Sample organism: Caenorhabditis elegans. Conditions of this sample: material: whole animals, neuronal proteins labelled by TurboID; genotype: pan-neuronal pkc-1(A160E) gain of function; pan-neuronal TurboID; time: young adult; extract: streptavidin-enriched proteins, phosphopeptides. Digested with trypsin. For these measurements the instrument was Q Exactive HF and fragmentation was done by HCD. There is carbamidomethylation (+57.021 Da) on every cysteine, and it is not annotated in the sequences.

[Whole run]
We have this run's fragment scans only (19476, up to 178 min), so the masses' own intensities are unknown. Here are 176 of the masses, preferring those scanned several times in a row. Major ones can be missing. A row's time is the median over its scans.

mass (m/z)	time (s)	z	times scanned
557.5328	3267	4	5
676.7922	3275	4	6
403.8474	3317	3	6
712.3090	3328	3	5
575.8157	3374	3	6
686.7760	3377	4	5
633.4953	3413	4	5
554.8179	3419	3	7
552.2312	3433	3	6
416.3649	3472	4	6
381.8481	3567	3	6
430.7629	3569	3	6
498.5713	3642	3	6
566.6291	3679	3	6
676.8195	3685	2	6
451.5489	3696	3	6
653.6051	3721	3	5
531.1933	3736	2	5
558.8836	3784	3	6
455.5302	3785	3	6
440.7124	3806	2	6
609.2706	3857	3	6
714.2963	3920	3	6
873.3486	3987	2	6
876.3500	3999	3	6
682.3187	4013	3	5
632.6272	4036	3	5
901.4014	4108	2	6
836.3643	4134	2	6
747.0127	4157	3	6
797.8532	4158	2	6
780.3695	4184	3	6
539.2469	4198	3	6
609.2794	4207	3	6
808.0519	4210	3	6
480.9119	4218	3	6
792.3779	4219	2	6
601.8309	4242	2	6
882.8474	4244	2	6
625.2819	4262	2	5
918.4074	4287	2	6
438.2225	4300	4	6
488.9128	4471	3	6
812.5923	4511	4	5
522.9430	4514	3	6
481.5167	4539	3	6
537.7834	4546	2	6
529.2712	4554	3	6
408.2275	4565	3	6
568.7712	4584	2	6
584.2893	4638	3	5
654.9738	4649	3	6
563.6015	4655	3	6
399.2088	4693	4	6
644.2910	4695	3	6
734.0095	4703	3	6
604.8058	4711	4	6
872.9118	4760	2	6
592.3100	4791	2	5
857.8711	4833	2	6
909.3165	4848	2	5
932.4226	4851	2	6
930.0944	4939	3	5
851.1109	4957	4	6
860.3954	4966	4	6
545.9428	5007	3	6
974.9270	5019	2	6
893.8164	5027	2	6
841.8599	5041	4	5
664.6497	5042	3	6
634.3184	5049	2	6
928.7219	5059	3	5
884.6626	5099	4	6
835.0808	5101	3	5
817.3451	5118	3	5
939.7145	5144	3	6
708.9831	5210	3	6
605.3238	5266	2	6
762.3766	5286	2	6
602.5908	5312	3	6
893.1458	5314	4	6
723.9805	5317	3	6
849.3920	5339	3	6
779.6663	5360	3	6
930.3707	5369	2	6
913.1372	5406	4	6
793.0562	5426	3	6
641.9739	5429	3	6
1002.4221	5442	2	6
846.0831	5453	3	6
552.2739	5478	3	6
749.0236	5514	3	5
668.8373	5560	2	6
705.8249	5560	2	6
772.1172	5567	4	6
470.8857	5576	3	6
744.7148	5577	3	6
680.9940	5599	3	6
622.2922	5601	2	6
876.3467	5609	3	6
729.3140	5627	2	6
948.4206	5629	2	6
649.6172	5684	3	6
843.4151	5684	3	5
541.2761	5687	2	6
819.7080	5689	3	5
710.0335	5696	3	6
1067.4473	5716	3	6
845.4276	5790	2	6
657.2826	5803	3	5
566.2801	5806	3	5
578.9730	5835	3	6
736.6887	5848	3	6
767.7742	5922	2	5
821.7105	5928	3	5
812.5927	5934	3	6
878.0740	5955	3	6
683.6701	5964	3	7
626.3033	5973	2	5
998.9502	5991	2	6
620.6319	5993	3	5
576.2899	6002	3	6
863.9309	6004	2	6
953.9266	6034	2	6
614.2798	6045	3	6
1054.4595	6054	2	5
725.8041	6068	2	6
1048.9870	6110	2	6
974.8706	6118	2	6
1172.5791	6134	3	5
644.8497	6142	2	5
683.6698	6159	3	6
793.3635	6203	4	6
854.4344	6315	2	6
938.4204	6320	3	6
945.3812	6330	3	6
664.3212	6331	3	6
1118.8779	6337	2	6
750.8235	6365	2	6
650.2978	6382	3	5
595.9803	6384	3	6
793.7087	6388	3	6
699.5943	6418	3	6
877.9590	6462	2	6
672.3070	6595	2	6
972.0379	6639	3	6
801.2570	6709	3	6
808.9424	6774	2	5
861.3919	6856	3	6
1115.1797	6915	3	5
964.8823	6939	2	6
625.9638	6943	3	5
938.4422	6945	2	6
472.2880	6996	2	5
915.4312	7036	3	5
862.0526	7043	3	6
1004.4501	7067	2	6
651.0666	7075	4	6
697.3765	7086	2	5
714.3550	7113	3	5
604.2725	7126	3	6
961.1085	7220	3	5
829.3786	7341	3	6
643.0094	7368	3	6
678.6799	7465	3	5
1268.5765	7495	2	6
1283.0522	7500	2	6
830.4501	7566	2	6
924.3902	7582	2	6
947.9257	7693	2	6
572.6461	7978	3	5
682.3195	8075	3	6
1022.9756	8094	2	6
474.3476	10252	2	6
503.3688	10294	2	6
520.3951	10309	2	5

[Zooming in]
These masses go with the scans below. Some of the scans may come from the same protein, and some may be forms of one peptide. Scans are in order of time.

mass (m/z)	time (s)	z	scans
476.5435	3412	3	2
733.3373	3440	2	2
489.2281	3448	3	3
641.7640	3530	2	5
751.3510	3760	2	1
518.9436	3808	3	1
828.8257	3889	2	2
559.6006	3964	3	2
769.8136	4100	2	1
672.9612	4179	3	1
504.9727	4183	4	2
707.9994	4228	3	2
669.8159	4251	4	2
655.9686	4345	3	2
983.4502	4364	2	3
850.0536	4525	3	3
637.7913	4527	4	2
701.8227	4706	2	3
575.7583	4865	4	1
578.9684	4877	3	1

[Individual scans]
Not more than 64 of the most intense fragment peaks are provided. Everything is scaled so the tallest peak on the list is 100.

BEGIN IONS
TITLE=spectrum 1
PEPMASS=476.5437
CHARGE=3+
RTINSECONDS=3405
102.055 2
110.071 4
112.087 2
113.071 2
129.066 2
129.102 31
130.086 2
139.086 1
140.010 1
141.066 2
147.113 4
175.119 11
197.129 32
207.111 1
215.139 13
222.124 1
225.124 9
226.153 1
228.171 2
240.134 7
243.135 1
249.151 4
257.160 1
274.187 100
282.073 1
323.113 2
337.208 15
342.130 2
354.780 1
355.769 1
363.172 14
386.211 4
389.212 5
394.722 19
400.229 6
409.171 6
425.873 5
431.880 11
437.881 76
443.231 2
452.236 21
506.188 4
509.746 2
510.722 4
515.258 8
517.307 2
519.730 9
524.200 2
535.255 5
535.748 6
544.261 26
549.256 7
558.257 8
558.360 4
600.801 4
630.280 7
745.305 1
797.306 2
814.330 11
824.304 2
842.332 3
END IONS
Identified fragments: 175.119 y_1 +R, 274.187 y_2 +V, 389.212 y_3 +D, 517.307 y_4 +K, 337.208 y_5^2 +R, 394.722 y_6^2 +D, 452.236 y_7^2 +D, 509.746 y_8^2 +D, 243.135 b_2 +EL, 257.160 y_2-17, 386.211 y_6-17^2, 443.231 y_7-18^2, 544.261 y_9-98^2, 600.801 y_10-98^2, 225.124 b_2-18, 102.055 a_1, 215.139 a_2, 400.229 int DRK, 515.258 int DDRK, 112.087 imm R-17
Suggested sequence: ELS(ph)DDDRKDVR [high, 99%]
From: RRM domain-containing protein (melo-1, Q9U202)

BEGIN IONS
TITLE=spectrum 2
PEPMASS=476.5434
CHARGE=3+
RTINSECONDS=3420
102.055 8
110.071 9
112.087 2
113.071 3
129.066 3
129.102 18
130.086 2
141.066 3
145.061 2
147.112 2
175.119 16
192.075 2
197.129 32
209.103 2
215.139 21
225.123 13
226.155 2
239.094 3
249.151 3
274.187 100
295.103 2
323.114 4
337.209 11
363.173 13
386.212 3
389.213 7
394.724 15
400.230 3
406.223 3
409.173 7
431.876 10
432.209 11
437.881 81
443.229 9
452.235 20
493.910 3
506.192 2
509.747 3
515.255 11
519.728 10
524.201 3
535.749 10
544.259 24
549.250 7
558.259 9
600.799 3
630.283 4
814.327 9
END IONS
The same precursor as scan 1 and at about the same time. The peaks in common include scan 1's y_1, y_2, y_3, y_5^2, y_6^2, y_7^2 and y_8^2.
Identified fragments: 175.119 y_1 +R, 274.187 y_2 +V, 389.213 y_3 +D, 337.209 y_5^2 +RK, 394.724 y_6^2 +D, 452.235 y_7^2 +D, 509.747 y_8^2 +D, 386.212 y_6-17^2, 443.229 y_7-18^2, 544.259 y_9-98^2, 600.799 y_10-98^2, 225.123 b_2-18, 102.055 a_1, 215.139 a_2, 400.230 int DRK, 515.255 int DDRK, 112.087 imm R-17
Suggested sequence: ELS(ph)DDDRKDVR [high, 99%]
From: RRM domain-containing protein (melo-1, Q9U202)

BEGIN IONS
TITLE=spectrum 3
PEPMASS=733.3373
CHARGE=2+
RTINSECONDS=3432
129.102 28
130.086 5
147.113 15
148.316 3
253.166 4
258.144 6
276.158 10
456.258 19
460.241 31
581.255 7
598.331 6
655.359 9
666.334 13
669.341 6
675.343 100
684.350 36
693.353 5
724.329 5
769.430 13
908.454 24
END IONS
Identified fragments: 147.113 y_1 +K, 276.158 y_2 +E, 460.241 y_4 +PS, 456.258 b_4, 598.331 b_6 +AA, 655.359 b_7 +G, 129.102 y_1-18, 130.086 y_1-17, 258.144 y_2-18, 253.166 b_2-17, 908.454 b_10-98, 684.350 precursor-98^2, 724.329 precursor-18^2
Suggested sequence: IRADAAGPSS(ph)PSEK [medium, 80%]; IRADAAGPS(ph)SPSEK [very low, 10%]
Same sequence; the site is what is uncertain.
From: Uncharacterized protein C06E1.9 (C06E1.9, P34304)

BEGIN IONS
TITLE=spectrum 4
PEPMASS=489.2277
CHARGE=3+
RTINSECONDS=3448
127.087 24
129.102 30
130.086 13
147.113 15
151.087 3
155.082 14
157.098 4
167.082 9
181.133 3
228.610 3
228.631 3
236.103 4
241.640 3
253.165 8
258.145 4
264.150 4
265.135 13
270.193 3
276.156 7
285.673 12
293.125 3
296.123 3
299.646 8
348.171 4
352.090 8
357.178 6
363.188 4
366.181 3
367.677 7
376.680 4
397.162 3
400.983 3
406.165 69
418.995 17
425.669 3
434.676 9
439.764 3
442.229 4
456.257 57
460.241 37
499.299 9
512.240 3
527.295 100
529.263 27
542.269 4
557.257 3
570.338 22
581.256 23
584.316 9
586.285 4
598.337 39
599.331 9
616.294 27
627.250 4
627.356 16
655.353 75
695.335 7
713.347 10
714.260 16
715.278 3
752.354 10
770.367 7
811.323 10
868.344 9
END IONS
Identified fragments: 147.113 y_1 +K, 276.156 y_2 +E, 363.188 y_3 +S, 460.241 y_4 +P, 811.323 y_7 +PSS(ph), 406.165 y_7^2, 868.344 y_8 +G, 434.676 y_8^2, 270.193 b_2 +IR, 456.257 b_4 +AD, 228.631 b_4^2, 527.295 b_5 +A, 264.150 b_5^2, 598.337 b_6 +A, 655.353 b_7 +G, 129.102 y_1-18, 130.086 y_1-17, 258.145 y_2-18, 442.229 y_4-18, 529.263 y_5-98, 265.135 y_5-98^2, 616.294 y_6-98, 713.347 y_7-98, 357.178 y_7-98^2, 397.162 y_7-18^2, 770.367 y_8-98, 425.669 y_8-18^2, 253.165 b_2-17, 127.087 b_2-17^2, 499.299 a_5, 570.338 a_6, 627.356 a_7, 155.082 int GP, 352.090 int PSS(ph)
Suggested sequence: IRADAAGPSS(ph)PSEK [high, 98%]
From: Uncharacterized protein C06E1.9 (C06E1.9, P34304)

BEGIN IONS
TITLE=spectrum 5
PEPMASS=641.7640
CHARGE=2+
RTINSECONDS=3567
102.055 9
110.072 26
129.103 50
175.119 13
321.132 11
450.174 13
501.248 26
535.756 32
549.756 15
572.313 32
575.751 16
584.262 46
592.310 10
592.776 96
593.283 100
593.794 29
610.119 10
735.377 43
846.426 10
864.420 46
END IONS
Identified fragments: 175.119 y_1 +R, 572.313 y_5, 735.377 y_6 +Y, 864.420 y_7 +E, 501.248 y_8^2 +H, 535.756 y_9-98^2, 321.132 b_3-98, 450.174 b_4-98, 592.776 precursor-98^2, 102.055 imm E, 110.072 imm H, 593.283 precursor-98^2 iso1
Suggested sequence: NS(ph)HEYVNSPR [high, 99%]
From: Tight junction protein ZO-1 (zoo-1, Q8I103)

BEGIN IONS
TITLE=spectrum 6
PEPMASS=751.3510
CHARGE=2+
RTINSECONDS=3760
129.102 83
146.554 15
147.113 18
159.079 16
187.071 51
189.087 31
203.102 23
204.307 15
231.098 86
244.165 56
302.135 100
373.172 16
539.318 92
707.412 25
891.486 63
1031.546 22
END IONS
Identified fragments: 147.113 y_1 +K, 244.165 y_2 +P, 539.318 y_5 +PPT, 707.412 y_7 +PA, 891.486 y_9 +PS, 231.098 b_2 +TE, 302.135 b_3 +A, 373.172 b_4 +A, 129.102 y_1-18, 1031.546 y_11-98, 203.102 a_2
Suggested sequence: TEAAAS(ph)PSPAPPTPK [high, 99%]
From: RRM domain-containing protein (melo-1, Q9U202)

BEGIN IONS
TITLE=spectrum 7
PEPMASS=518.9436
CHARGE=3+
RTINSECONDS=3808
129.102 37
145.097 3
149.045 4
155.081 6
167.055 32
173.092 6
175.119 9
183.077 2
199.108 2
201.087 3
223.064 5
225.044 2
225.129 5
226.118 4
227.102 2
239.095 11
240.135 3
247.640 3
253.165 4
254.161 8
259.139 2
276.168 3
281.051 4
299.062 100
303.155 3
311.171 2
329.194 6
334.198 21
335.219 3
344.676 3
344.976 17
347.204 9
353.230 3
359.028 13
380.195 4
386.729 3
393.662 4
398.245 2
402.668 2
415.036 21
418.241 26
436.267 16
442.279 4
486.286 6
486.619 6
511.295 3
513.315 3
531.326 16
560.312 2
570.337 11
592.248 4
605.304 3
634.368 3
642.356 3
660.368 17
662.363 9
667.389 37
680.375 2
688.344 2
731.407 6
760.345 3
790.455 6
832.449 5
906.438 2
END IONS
Identified fragments: 175.119 y_1 +R, 329.194 y_3 +GP, 442.279 y_4 +I, 513.315 y_5 +A, 570.337 y_6 +G, 667.389 y_7 +P, 334.198 y_7^2, 398.245 y_8^2 +K, 511.295 y_10^2 +PE, 254.161 b_2 +RP, 353.230 b_3 +V, 760.345 b_6 +T(ph)PE, 335.219 b_3-18, 436.267 b_4-98, 662.363 b_6-98, 790.455 b_7-98, 605.304 b_11-17^2, 486.286 precursor-98^3, 226.118 int PGA, 486.619 precursor-98^3 iso1
Suggested sequence: RPVT(ph)PEKPGAIGPR [high, 99%]
From: Protein SWAP (swp-1, Q10580)

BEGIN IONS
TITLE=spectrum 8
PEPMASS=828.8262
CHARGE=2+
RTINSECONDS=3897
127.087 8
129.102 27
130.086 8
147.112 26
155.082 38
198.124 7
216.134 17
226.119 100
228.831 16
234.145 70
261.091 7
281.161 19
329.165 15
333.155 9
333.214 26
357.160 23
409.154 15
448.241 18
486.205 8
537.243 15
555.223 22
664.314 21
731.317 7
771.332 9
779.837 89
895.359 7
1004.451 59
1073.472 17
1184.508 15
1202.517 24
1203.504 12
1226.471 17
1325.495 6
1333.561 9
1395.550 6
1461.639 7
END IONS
Identified fragments: 147.112 y_1 +K, 234.145 y_2 +S, 333.214 y_3 +V, 448.241 y_4 +D, 664.314 y_6 +SE, 1004.451 y_9 +PNE, 155.082 b_2 +PG, 226.119 b_3 +A, 357.160 b_4 +M, 486.205 b_5 +E, 129.102 y_1-18, 130.086 y_1-17, 216.134 y_2-18, 1073.472 y_10-98, 537.243 y_10-98^2, 1202.517 y_11-98, 1333.561 y_12-98, 731.317 y_14-98^2, 555.223 b_6-98, 895.359 b_9-98, 1226.471 b_12-98, 127.087 a_2, 198.124 a_3, 329.165 a_4, 779.837 precursor-98^2, 261.091 int ME
Suggested sequence: PGAMES(ph)PNESEDVSK [high, 99%]
From: Protein MAK10 homolog (natc-1, O17003)

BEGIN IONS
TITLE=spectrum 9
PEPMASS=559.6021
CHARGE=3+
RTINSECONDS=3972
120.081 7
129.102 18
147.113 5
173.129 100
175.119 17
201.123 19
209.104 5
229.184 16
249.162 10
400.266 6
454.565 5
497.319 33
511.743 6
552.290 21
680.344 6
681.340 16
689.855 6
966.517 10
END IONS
Identified fragments: 175.119 y_1 +R, 400.266 y_3 +PK, 497.319 y_4 +P, 249.162 y_4^2, 201.123 b_2 +SL, 966.517 y_10-98, 552.290 y_11-98^2, 689.855 y_13-98^2, 173.129 a_2, 209.104 int HA, 120.081 imm F
Suggested sequence: SLQFHAGGSQS(ph)PPKR [medium, 75%]; SLQFHAGGS(ph)QSPPKR [very low, 15%]
Same sequence; the site is what is uncertain.
From: FERM and PDZ domain-containing protein 4 (frm-8, Q8MXE9)

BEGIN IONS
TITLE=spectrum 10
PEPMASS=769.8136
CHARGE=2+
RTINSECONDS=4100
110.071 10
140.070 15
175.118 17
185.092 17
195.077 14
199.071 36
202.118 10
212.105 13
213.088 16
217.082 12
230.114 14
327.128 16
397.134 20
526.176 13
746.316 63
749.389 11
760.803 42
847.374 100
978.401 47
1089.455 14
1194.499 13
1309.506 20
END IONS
Identified fragments: 175.118 y_1 +R, 746.316 y_6, 847.374 y_7 +T, 978.401 y_8 +M, 1194.499 y_10 +SE, 1309.506 y_11 +D, 230.114 b_2 +QT, 1089.455 y_9-18, 212.105 b_2-18, 213.088 b_2-17, 327.128 b_3-18, 202.118 a_2, 760.803 precursor-18^2, 199.071 int TD-18, 217.082 int TD
Suggested sequence: QTDSEMTGY(ph)VATR [medium, 80%]; QTDSEMTGYVAT(ph)R [very low, 15%]
Same sequence; the site is what is uncertain.
From: Mitogen-activated protein kinase pmk-1 (pmk-1, Q17446)

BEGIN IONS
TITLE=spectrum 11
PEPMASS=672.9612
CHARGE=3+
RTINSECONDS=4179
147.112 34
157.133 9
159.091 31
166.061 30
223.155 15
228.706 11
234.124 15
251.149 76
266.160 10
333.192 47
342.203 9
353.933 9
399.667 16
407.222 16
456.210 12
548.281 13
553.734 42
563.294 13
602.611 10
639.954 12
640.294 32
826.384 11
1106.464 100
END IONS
Identified fragments: 147.112 y_1 +K, 333.192 y_2 +W, 1106.464 y_9, 553.734 y_9^2, 251.149 b_2 +LH, 456.210 b_7^2, 548.281 b_5-98, 407.222 b_7-98^2, 223.155 a_2, 266.160 int HK, 159.091 imm W
Suggested sequence: LHS(ph)LDHKPDESSEEWK [fairly high, 90%]
From: UTP--glucose-1-phosphate uridylyltransferase (rml-1, Q9XUS6)

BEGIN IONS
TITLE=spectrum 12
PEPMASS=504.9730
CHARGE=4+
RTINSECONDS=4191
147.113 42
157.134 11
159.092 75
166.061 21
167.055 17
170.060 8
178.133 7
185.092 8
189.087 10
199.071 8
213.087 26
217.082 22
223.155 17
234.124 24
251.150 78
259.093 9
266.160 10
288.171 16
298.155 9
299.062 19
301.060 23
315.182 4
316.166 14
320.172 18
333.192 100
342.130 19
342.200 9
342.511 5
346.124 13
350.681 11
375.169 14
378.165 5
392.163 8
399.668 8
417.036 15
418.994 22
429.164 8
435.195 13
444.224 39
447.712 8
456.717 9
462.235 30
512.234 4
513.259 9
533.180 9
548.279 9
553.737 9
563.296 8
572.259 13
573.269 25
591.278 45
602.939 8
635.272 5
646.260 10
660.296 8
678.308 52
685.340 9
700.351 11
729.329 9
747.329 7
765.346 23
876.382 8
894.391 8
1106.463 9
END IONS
Same neutral mass as scan 11, in a different charge state and at about the same time. Shared peaks include that scan's b_2, y_1, y_2, y_9 and y_9^2.
Identified fragments: 147.113 y_1 +K, 333.192 y_2 +W, 462.235 y_3 +E, 591.278 y_4 +E, 678.308 y_5 +S, 765.346 y_6 +S, 894.391 y_7 +E, 1106.463 y_9 +PD, 553.737 y_9^2, 635.272 y_15^3, 251.150 b_2 +LH, 646.260 b_5 +S(ph)LD, 392.163 b_6^2 +H, 375.169 b_9^3 +KPD, 315.182 y_2-18, 316.166 y_2-17, 444.224 y_3-18, 573.269 y_4-18, 660.296 y_5-18, 747.329 y_6-18, 876.382 y_7-18, 320.172 b_3-98, 548.279 b_5-98, 685.340 b_6-98, 513.259 b_9-98^2, 223.155 a_2, 185.092 int PD-28, 189.087 int ES-28, 199.071 int ES-18, 213.087 int PD, 217.082 int ES, 259.093 int EE, 266.160 int HK, 342.130 int PDE, 346.124 int SEE, 429.164 int PDES, 159.092 imm W
Suggested sequence: LHS(ph)LDHKPDESSEEWK [high, 99%]
From: UTP--glucose-1-phosphate uridylyltransferase (rml-1, Q9XUS6)

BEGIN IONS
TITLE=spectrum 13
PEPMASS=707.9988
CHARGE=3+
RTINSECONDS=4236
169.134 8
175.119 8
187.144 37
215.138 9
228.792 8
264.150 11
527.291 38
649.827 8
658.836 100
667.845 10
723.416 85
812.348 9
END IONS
Identified fragments: 175.119 y_1 +R, 527.291 y_5, 264.150 y_5^2, 723.416 y_7 +PV, 215.138 b_2 +TI, 187.144 a_2
Suggested sequence: TIAS(ph)RGSEEESTAPVPSAPR [very low, 20%]; TIASRGS(ph)EEESTAPVPSAPR [very low, 15%]; TIASRGSEEES(ph)TAPVPSAPR [very low, 15%]; T(ph)IASRGSEEESTAPVPSAPR [very low, 5%]
Same sequence; the site is what is uncertain.
From: protein-tyrosine-phosphatase (ptp-3, V6CJV7), if the peptide is right

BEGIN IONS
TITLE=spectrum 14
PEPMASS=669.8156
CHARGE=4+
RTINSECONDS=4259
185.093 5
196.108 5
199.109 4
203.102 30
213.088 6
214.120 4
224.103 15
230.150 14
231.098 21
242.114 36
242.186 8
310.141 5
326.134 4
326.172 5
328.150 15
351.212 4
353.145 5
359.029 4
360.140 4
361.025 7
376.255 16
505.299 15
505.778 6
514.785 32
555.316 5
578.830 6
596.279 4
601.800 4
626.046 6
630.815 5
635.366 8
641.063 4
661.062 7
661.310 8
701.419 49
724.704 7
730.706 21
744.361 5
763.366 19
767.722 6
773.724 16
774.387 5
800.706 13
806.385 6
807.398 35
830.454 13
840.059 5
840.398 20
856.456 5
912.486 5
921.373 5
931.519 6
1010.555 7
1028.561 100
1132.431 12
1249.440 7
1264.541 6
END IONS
Identified fragments: 376.255 y_3 +TKK, 505.299 y_4 +E, 701.419 y_6 +PV, 351.212 y_6^2, 830.454 y_7 +E, 931.519 y_8 +T, 1028.561 y_9 +P, 514.785 y_9^2, 578.830 y_10^2 +K, 635.366 y_11^2 +L, 744.361 y_19^3, 763.366 y_20^3 +G, 806.385 y_21^3 +E, 840.059 y_22^3 +T, 1010.555 y_9-18, 505.778 y_9-18^2, 912.486 y_16-98^2, 242.114 b_3-18, 185.093 int TT-18, 199.109 int PT, 203.102 int TT, 213.088 int TE-18, 230.150 int TK, 231.098 int TE, 242.186 int LK, 310.141 int PTE-18, 326.172 int EPV, 328.150 int PTE, 555.316 int PVETK
Suggested sequence: GTTEGGDHLS(ph)NEELKPTEPVETKK [medium, 80%]; GT(ph)TEGGDHLSNEELKPTEPVETKK [very low, 10%]; GTT(ph)EGGDHLSNEELKPTEPVETKK [very low, 5%]
Same sequence; the site is what is uncertain.
From: ADP-ribosylation factor GTPase-activating protein 1 (CELE_K02B12.7, P90904)

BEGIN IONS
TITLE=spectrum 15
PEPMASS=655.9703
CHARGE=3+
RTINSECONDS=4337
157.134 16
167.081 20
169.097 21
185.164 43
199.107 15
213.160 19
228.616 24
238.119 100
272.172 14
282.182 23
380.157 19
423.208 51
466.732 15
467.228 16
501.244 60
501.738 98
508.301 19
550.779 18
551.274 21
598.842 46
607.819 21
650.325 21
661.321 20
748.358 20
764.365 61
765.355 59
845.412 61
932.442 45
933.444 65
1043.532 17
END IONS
Identified fragments: 272.172 y_2 +PR, 661.321 y_6, 748.358 y_7 +S, 845.412 y_8 +P, 423.208 y_8^2
Suggested sequence: STQQS(ph)PTLPTPSSSTNPR [low, 45%]; STQQSPT(ph)LPTPSSSTNPR [very low, 15%]; S(ph)TQQSPTLPTPSSSTNPR [very low, 10%]; STQQSPTLPT(ph)PSSSTNPR [very low, 5%]
Same sequence; the site is what is uncertain.
From: Protein lin-7 homolog (lin-7, A5PEX5)

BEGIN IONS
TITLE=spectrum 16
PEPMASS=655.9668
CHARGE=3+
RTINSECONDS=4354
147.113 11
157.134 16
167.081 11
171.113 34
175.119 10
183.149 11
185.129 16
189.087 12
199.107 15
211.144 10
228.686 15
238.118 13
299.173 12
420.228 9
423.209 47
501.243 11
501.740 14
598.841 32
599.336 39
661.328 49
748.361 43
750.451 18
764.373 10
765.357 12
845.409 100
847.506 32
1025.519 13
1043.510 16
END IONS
Identified fragments: 175.119 y_1 +R, 661.328 y_6, 748.361 y_7 +S, 845.409 y_8 +P, 423.209 y_8^2, 1043.510 y_10 +PT, 189.087 b_2 +ST, 171.113 int PT-28, 183.149 int LP-28, 199.107 int PT, 211.144 int LP
Suggested sequence: STQQS(ph)PTLPTPSSSTNPR [medium, 75%]; STQQSPT(ph)LPTPSSSTNPR [very low, 10%]
Same sequence; the site is what is uncertain.
From: Protein lin-7 homolog (lin-7, A5PEX5)

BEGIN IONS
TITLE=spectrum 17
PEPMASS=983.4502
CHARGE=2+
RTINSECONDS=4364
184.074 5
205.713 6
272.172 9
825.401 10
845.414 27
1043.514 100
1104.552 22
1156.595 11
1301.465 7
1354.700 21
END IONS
Identified fragments: 272.172 y_2 +PR, 845.414 y_8, 1043.514 y_10 +PT, 1156.595 y_11 +L, 1354.700 y_13 +PT
Suggested sequence: STQQS(ph)PTLPTPSSSTNPR [medium, 65%]; S(ph)TQQSPTLPTPSSSTNPR [very low, 20%]; ST(ph)QQSPTLPTPSSSTNPR [very low, 10%]
Same sequence; the site is what is uncertain.
From: Protein lin-7 homolog (lin-7, A5PEX5)

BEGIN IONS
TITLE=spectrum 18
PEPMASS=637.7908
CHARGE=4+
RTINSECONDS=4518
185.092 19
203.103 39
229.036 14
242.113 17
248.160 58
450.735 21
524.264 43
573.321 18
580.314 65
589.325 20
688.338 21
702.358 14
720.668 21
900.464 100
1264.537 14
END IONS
Identified fragments: 248.160 y_2 +TK, 573.321 y_5 +PVE, 702.358 y_6 +E, 900.464 y_8 +PT, 450.735 y_8^2, 720.668 y_19^3, 242.113 b_3-18, 185.092 int TT-18, 203.103 int TT
Suggested sequence: GTTEGGDHLS(ph)NEELKPTEPVETK [very low, 20%]; GT(ph)TEGGDHLSNEELKPTEPVETK [very low, 20%]; GTT(ph)EGGDHLSNEELKPTEPVETK [very low, 15%]
Same sequence; the site is what is uncertain.
From: ADP-ribosylation factor GTPase-activating protein 1 (CELE_K02B12.7, P90904), if the peptide is right

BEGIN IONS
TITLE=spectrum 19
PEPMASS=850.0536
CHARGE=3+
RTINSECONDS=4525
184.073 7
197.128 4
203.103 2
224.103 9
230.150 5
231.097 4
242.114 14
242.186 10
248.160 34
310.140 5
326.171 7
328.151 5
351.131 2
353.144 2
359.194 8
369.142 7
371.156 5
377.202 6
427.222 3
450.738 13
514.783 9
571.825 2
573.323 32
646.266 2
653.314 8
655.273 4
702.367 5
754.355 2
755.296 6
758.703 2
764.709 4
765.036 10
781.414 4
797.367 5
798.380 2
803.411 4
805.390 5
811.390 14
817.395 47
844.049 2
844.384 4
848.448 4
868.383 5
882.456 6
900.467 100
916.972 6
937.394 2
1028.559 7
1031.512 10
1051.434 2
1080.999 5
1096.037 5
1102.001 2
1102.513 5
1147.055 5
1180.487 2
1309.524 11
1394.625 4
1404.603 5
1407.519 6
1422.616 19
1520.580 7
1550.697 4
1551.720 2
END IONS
Identified fragments: 248.160 y_2 +TK, 377.202 y_3 +E, 573.323 y_5 +PV, 702.367 y_6 +E, 803.411 y_7 +T, 900.467 y_8 +P, 450.738 y_8^2, 1028.559 y_9 +K, 514.783 y_9^2, 797.367 y_21^3, 755.296 b_8, 868.383 b_9 +L, 1407.519 b_13, 1520.580 b_14 +L, 230.150 y_2-18, 359.194 y_3-18, 882.456 y_8-18, 848.448 y_15-98^2, 916.972 y_16-98^2, 1031.512 y_19-98^2, 1096.037 y_20-98^2, 242.114 b_3-18, 371.156 b_4-18, 369.142 b_8-18^2, 937.394 b_10-98, 1051.434 b_11-98, 1180.487 b_12-98, 1309.524 b_13-98, 655.273 b_13-98^2, 1422.616 b_14-98, 1550.697 b_15-98, 1102.001 b_21-98^2, 817.395 precursor-98^3, 844.049 precursor-18^3, 844.384 precursor-17^3, 197.128 int PV, 203.103 int TT, 231.097 int TE, 242.186 int LK, 310.140 int PTE-18, 326.171 int EPV, 328.151 int PTE, 427.222 int TEPV, 653.314 int PTEPVE
Suggested sequence: GTTEGGDHLS(ph)NEELKPTEPVETK [high, 99%]
From: ADP-ribosylation factor GTPase-activating protein 1 (CELE_K02B12.7, P90904)

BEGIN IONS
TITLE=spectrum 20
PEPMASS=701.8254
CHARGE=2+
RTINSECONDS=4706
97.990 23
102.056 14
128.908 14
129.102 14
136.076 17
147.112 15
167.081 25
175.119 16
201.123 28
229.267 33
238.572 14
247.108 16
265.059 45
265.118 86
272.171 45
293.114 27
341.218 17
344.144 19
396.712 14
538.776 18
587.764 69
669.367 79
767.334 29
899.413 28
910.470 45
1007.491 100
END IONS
Identified fragments: none
Suggested sequence: unknown

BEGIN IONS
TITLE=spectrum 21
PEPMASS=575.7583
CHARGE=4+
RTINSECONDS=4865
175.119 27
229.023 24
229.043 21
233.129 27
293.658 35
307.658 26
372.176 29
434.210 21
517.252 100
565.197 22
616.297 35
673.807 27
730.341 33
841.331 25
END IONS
Identified fragments: 175.119 y_1 +R, 616.297 y_10^2, 673.807 y_11^2 +D, 730.341 y_12^2 +L, 434.210 b_3 +NRY, 841.331 b_6 +T(ph)PE, 517.252 b_4-98, 307.658 b_5-98^2, 372.176 b_6-98^2
Suggested sequence: NRYT(ph)PELDSFDQEQHGKR [fairly high, 90%]
From: Plus3 domain-containing protein (B0041.8, Q95R19)

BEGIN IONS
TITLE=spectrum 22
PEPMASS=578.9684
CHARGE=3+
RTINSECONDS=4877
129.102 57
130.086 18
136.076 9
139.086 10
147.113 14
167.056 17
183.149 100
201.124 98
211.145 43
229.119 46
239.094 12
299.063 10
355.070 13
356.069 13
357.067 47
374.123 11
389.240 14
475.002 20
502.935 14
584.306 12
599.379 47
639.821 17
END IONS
Identified fragments: 147.113 y_1 +K, 389.240 y_3 +LE, 599.379 y_5 +PI, 584.306 y_10^2, 502.935 y_13^3 +PIE, 229.119 b_2 +VE, 129.102 y_1-18, 130.086 y_1-17, 639.821 y_11-18^2, 201.124 a_2, 183.149 int PI-28, 211.145 int PI
Suggested sequence: VEPIETGKTT(ph)PILEK [low, 55%]; VEPIETGKT(ph)TPILEK [very low, 20%]; VEPIET(ph)GKTTPILEK [very low, 15%]
Same sequence; the site is what is uncertain.
From: Nose resistant-to-fluoxetine protein N-terminal domain-containing protein (oac-14, Q19239)

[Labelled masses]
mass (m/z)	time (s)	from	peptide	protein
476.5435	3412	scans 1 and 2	ELS(ph)DDDRKDVR	melo-1
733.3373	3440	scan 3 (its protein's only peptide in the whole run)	IRADAAGPSS(ph)PSEK (site uncertain)	C06E1.9 (rests on one peptide)
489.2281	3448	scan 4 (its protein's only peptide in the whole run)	IRADAAGPSS(ph)PSEK	C06E1.9 (rests on one peptide)
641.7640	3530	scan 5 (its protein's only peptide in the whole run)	NS(ph)HEYVNSPR	zoo-1 (rests on one peptide)
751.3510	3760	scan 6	TEAAAS(ph)PSPAPPTPK	melo-1
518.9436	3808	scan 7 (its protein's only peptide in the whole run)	RPVT(ph)PEKPGAIGPR	swp-1 (rests on one peptide)
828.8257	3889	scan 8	PGAMES(ph)PNESEDVSK	natc-1
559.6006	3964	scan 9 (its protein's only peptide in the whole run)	SLQFHAGGSQS(ph)PPKR (site uncertain)	frm-8 (rests on one peptide)
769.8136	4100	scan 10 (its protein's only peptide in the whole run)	QTDSEMTGY(ph)VATR (site uncertain)	pmk-1 (rests on one peptide)
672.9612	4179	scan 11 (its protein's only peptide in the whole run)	LHS(ph)LDHKPDESSEEWK	rml-1 (rests on one peptide)
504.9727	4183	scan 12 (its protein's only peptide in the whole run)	LHS(ph)LDHKPDESSEEWK	rml-1 (rests on one peptide)
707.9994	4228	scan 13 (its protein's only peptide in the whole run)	TIAS(ph)RGSEEESTAPVPSAPR (only a guess)	ptp-3, if the peptide is right (rests on one peptide)
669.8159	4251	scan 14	GTTEGGDHLS(ph)NEELKPTEPVETKK (site uncertain)	ADP-ribosylation factor GTPase-activating protein 1 (P90904)
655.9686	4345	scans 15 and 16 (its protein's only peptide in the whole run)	STQQS(ph)PTLPTPSSSTNPR (site uncertain)	lin-7 (rests on one peptide)
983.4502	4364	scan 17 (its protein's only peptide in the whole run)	STQQS(ph)PTLPTPSSSTNPR (site uncertain)	lin-7 (rests on one peptide)
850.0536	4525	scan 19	GTTEGGDHLS(ph)NEELKPTEPVETK	ADP-ribosylation factor GTPase-activating protein 1 (P90904)
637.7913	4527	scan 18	GTTEGGDHLS(ph)NEELKPTEPVETK (only a guess)	ADP-ribosylation factor GTPase-activating protein 1 (P90904), if the peptide is right
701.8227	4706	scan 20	unassigned	-
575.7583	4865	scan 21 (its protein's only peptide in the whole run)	NRYT(ph)PELDSFDQEQHGKR	Plus3 domain-containing protein (Q95R19) (rests on one peptide)
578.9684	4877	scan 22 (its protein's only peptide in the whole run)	VEPIETGKTT(ph)PILEK (site uncertain)	oac-14 (rests on one peptide)

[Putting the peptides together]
- Scans 1, 2 and 6: 2 peptides of RRM domain-containing protein (melo-1, Q9U202). These scans cover residues 268-278 and 299-313 of its 625 residues.
- Scans 14 and 19: 2 peptides of ADP-ribosylation factor GTPase-activating protein 1 (CELE_K02B12.7, P90904). These scans cover residues 326-349 of its 423 residues. Scan 18 may belong here too.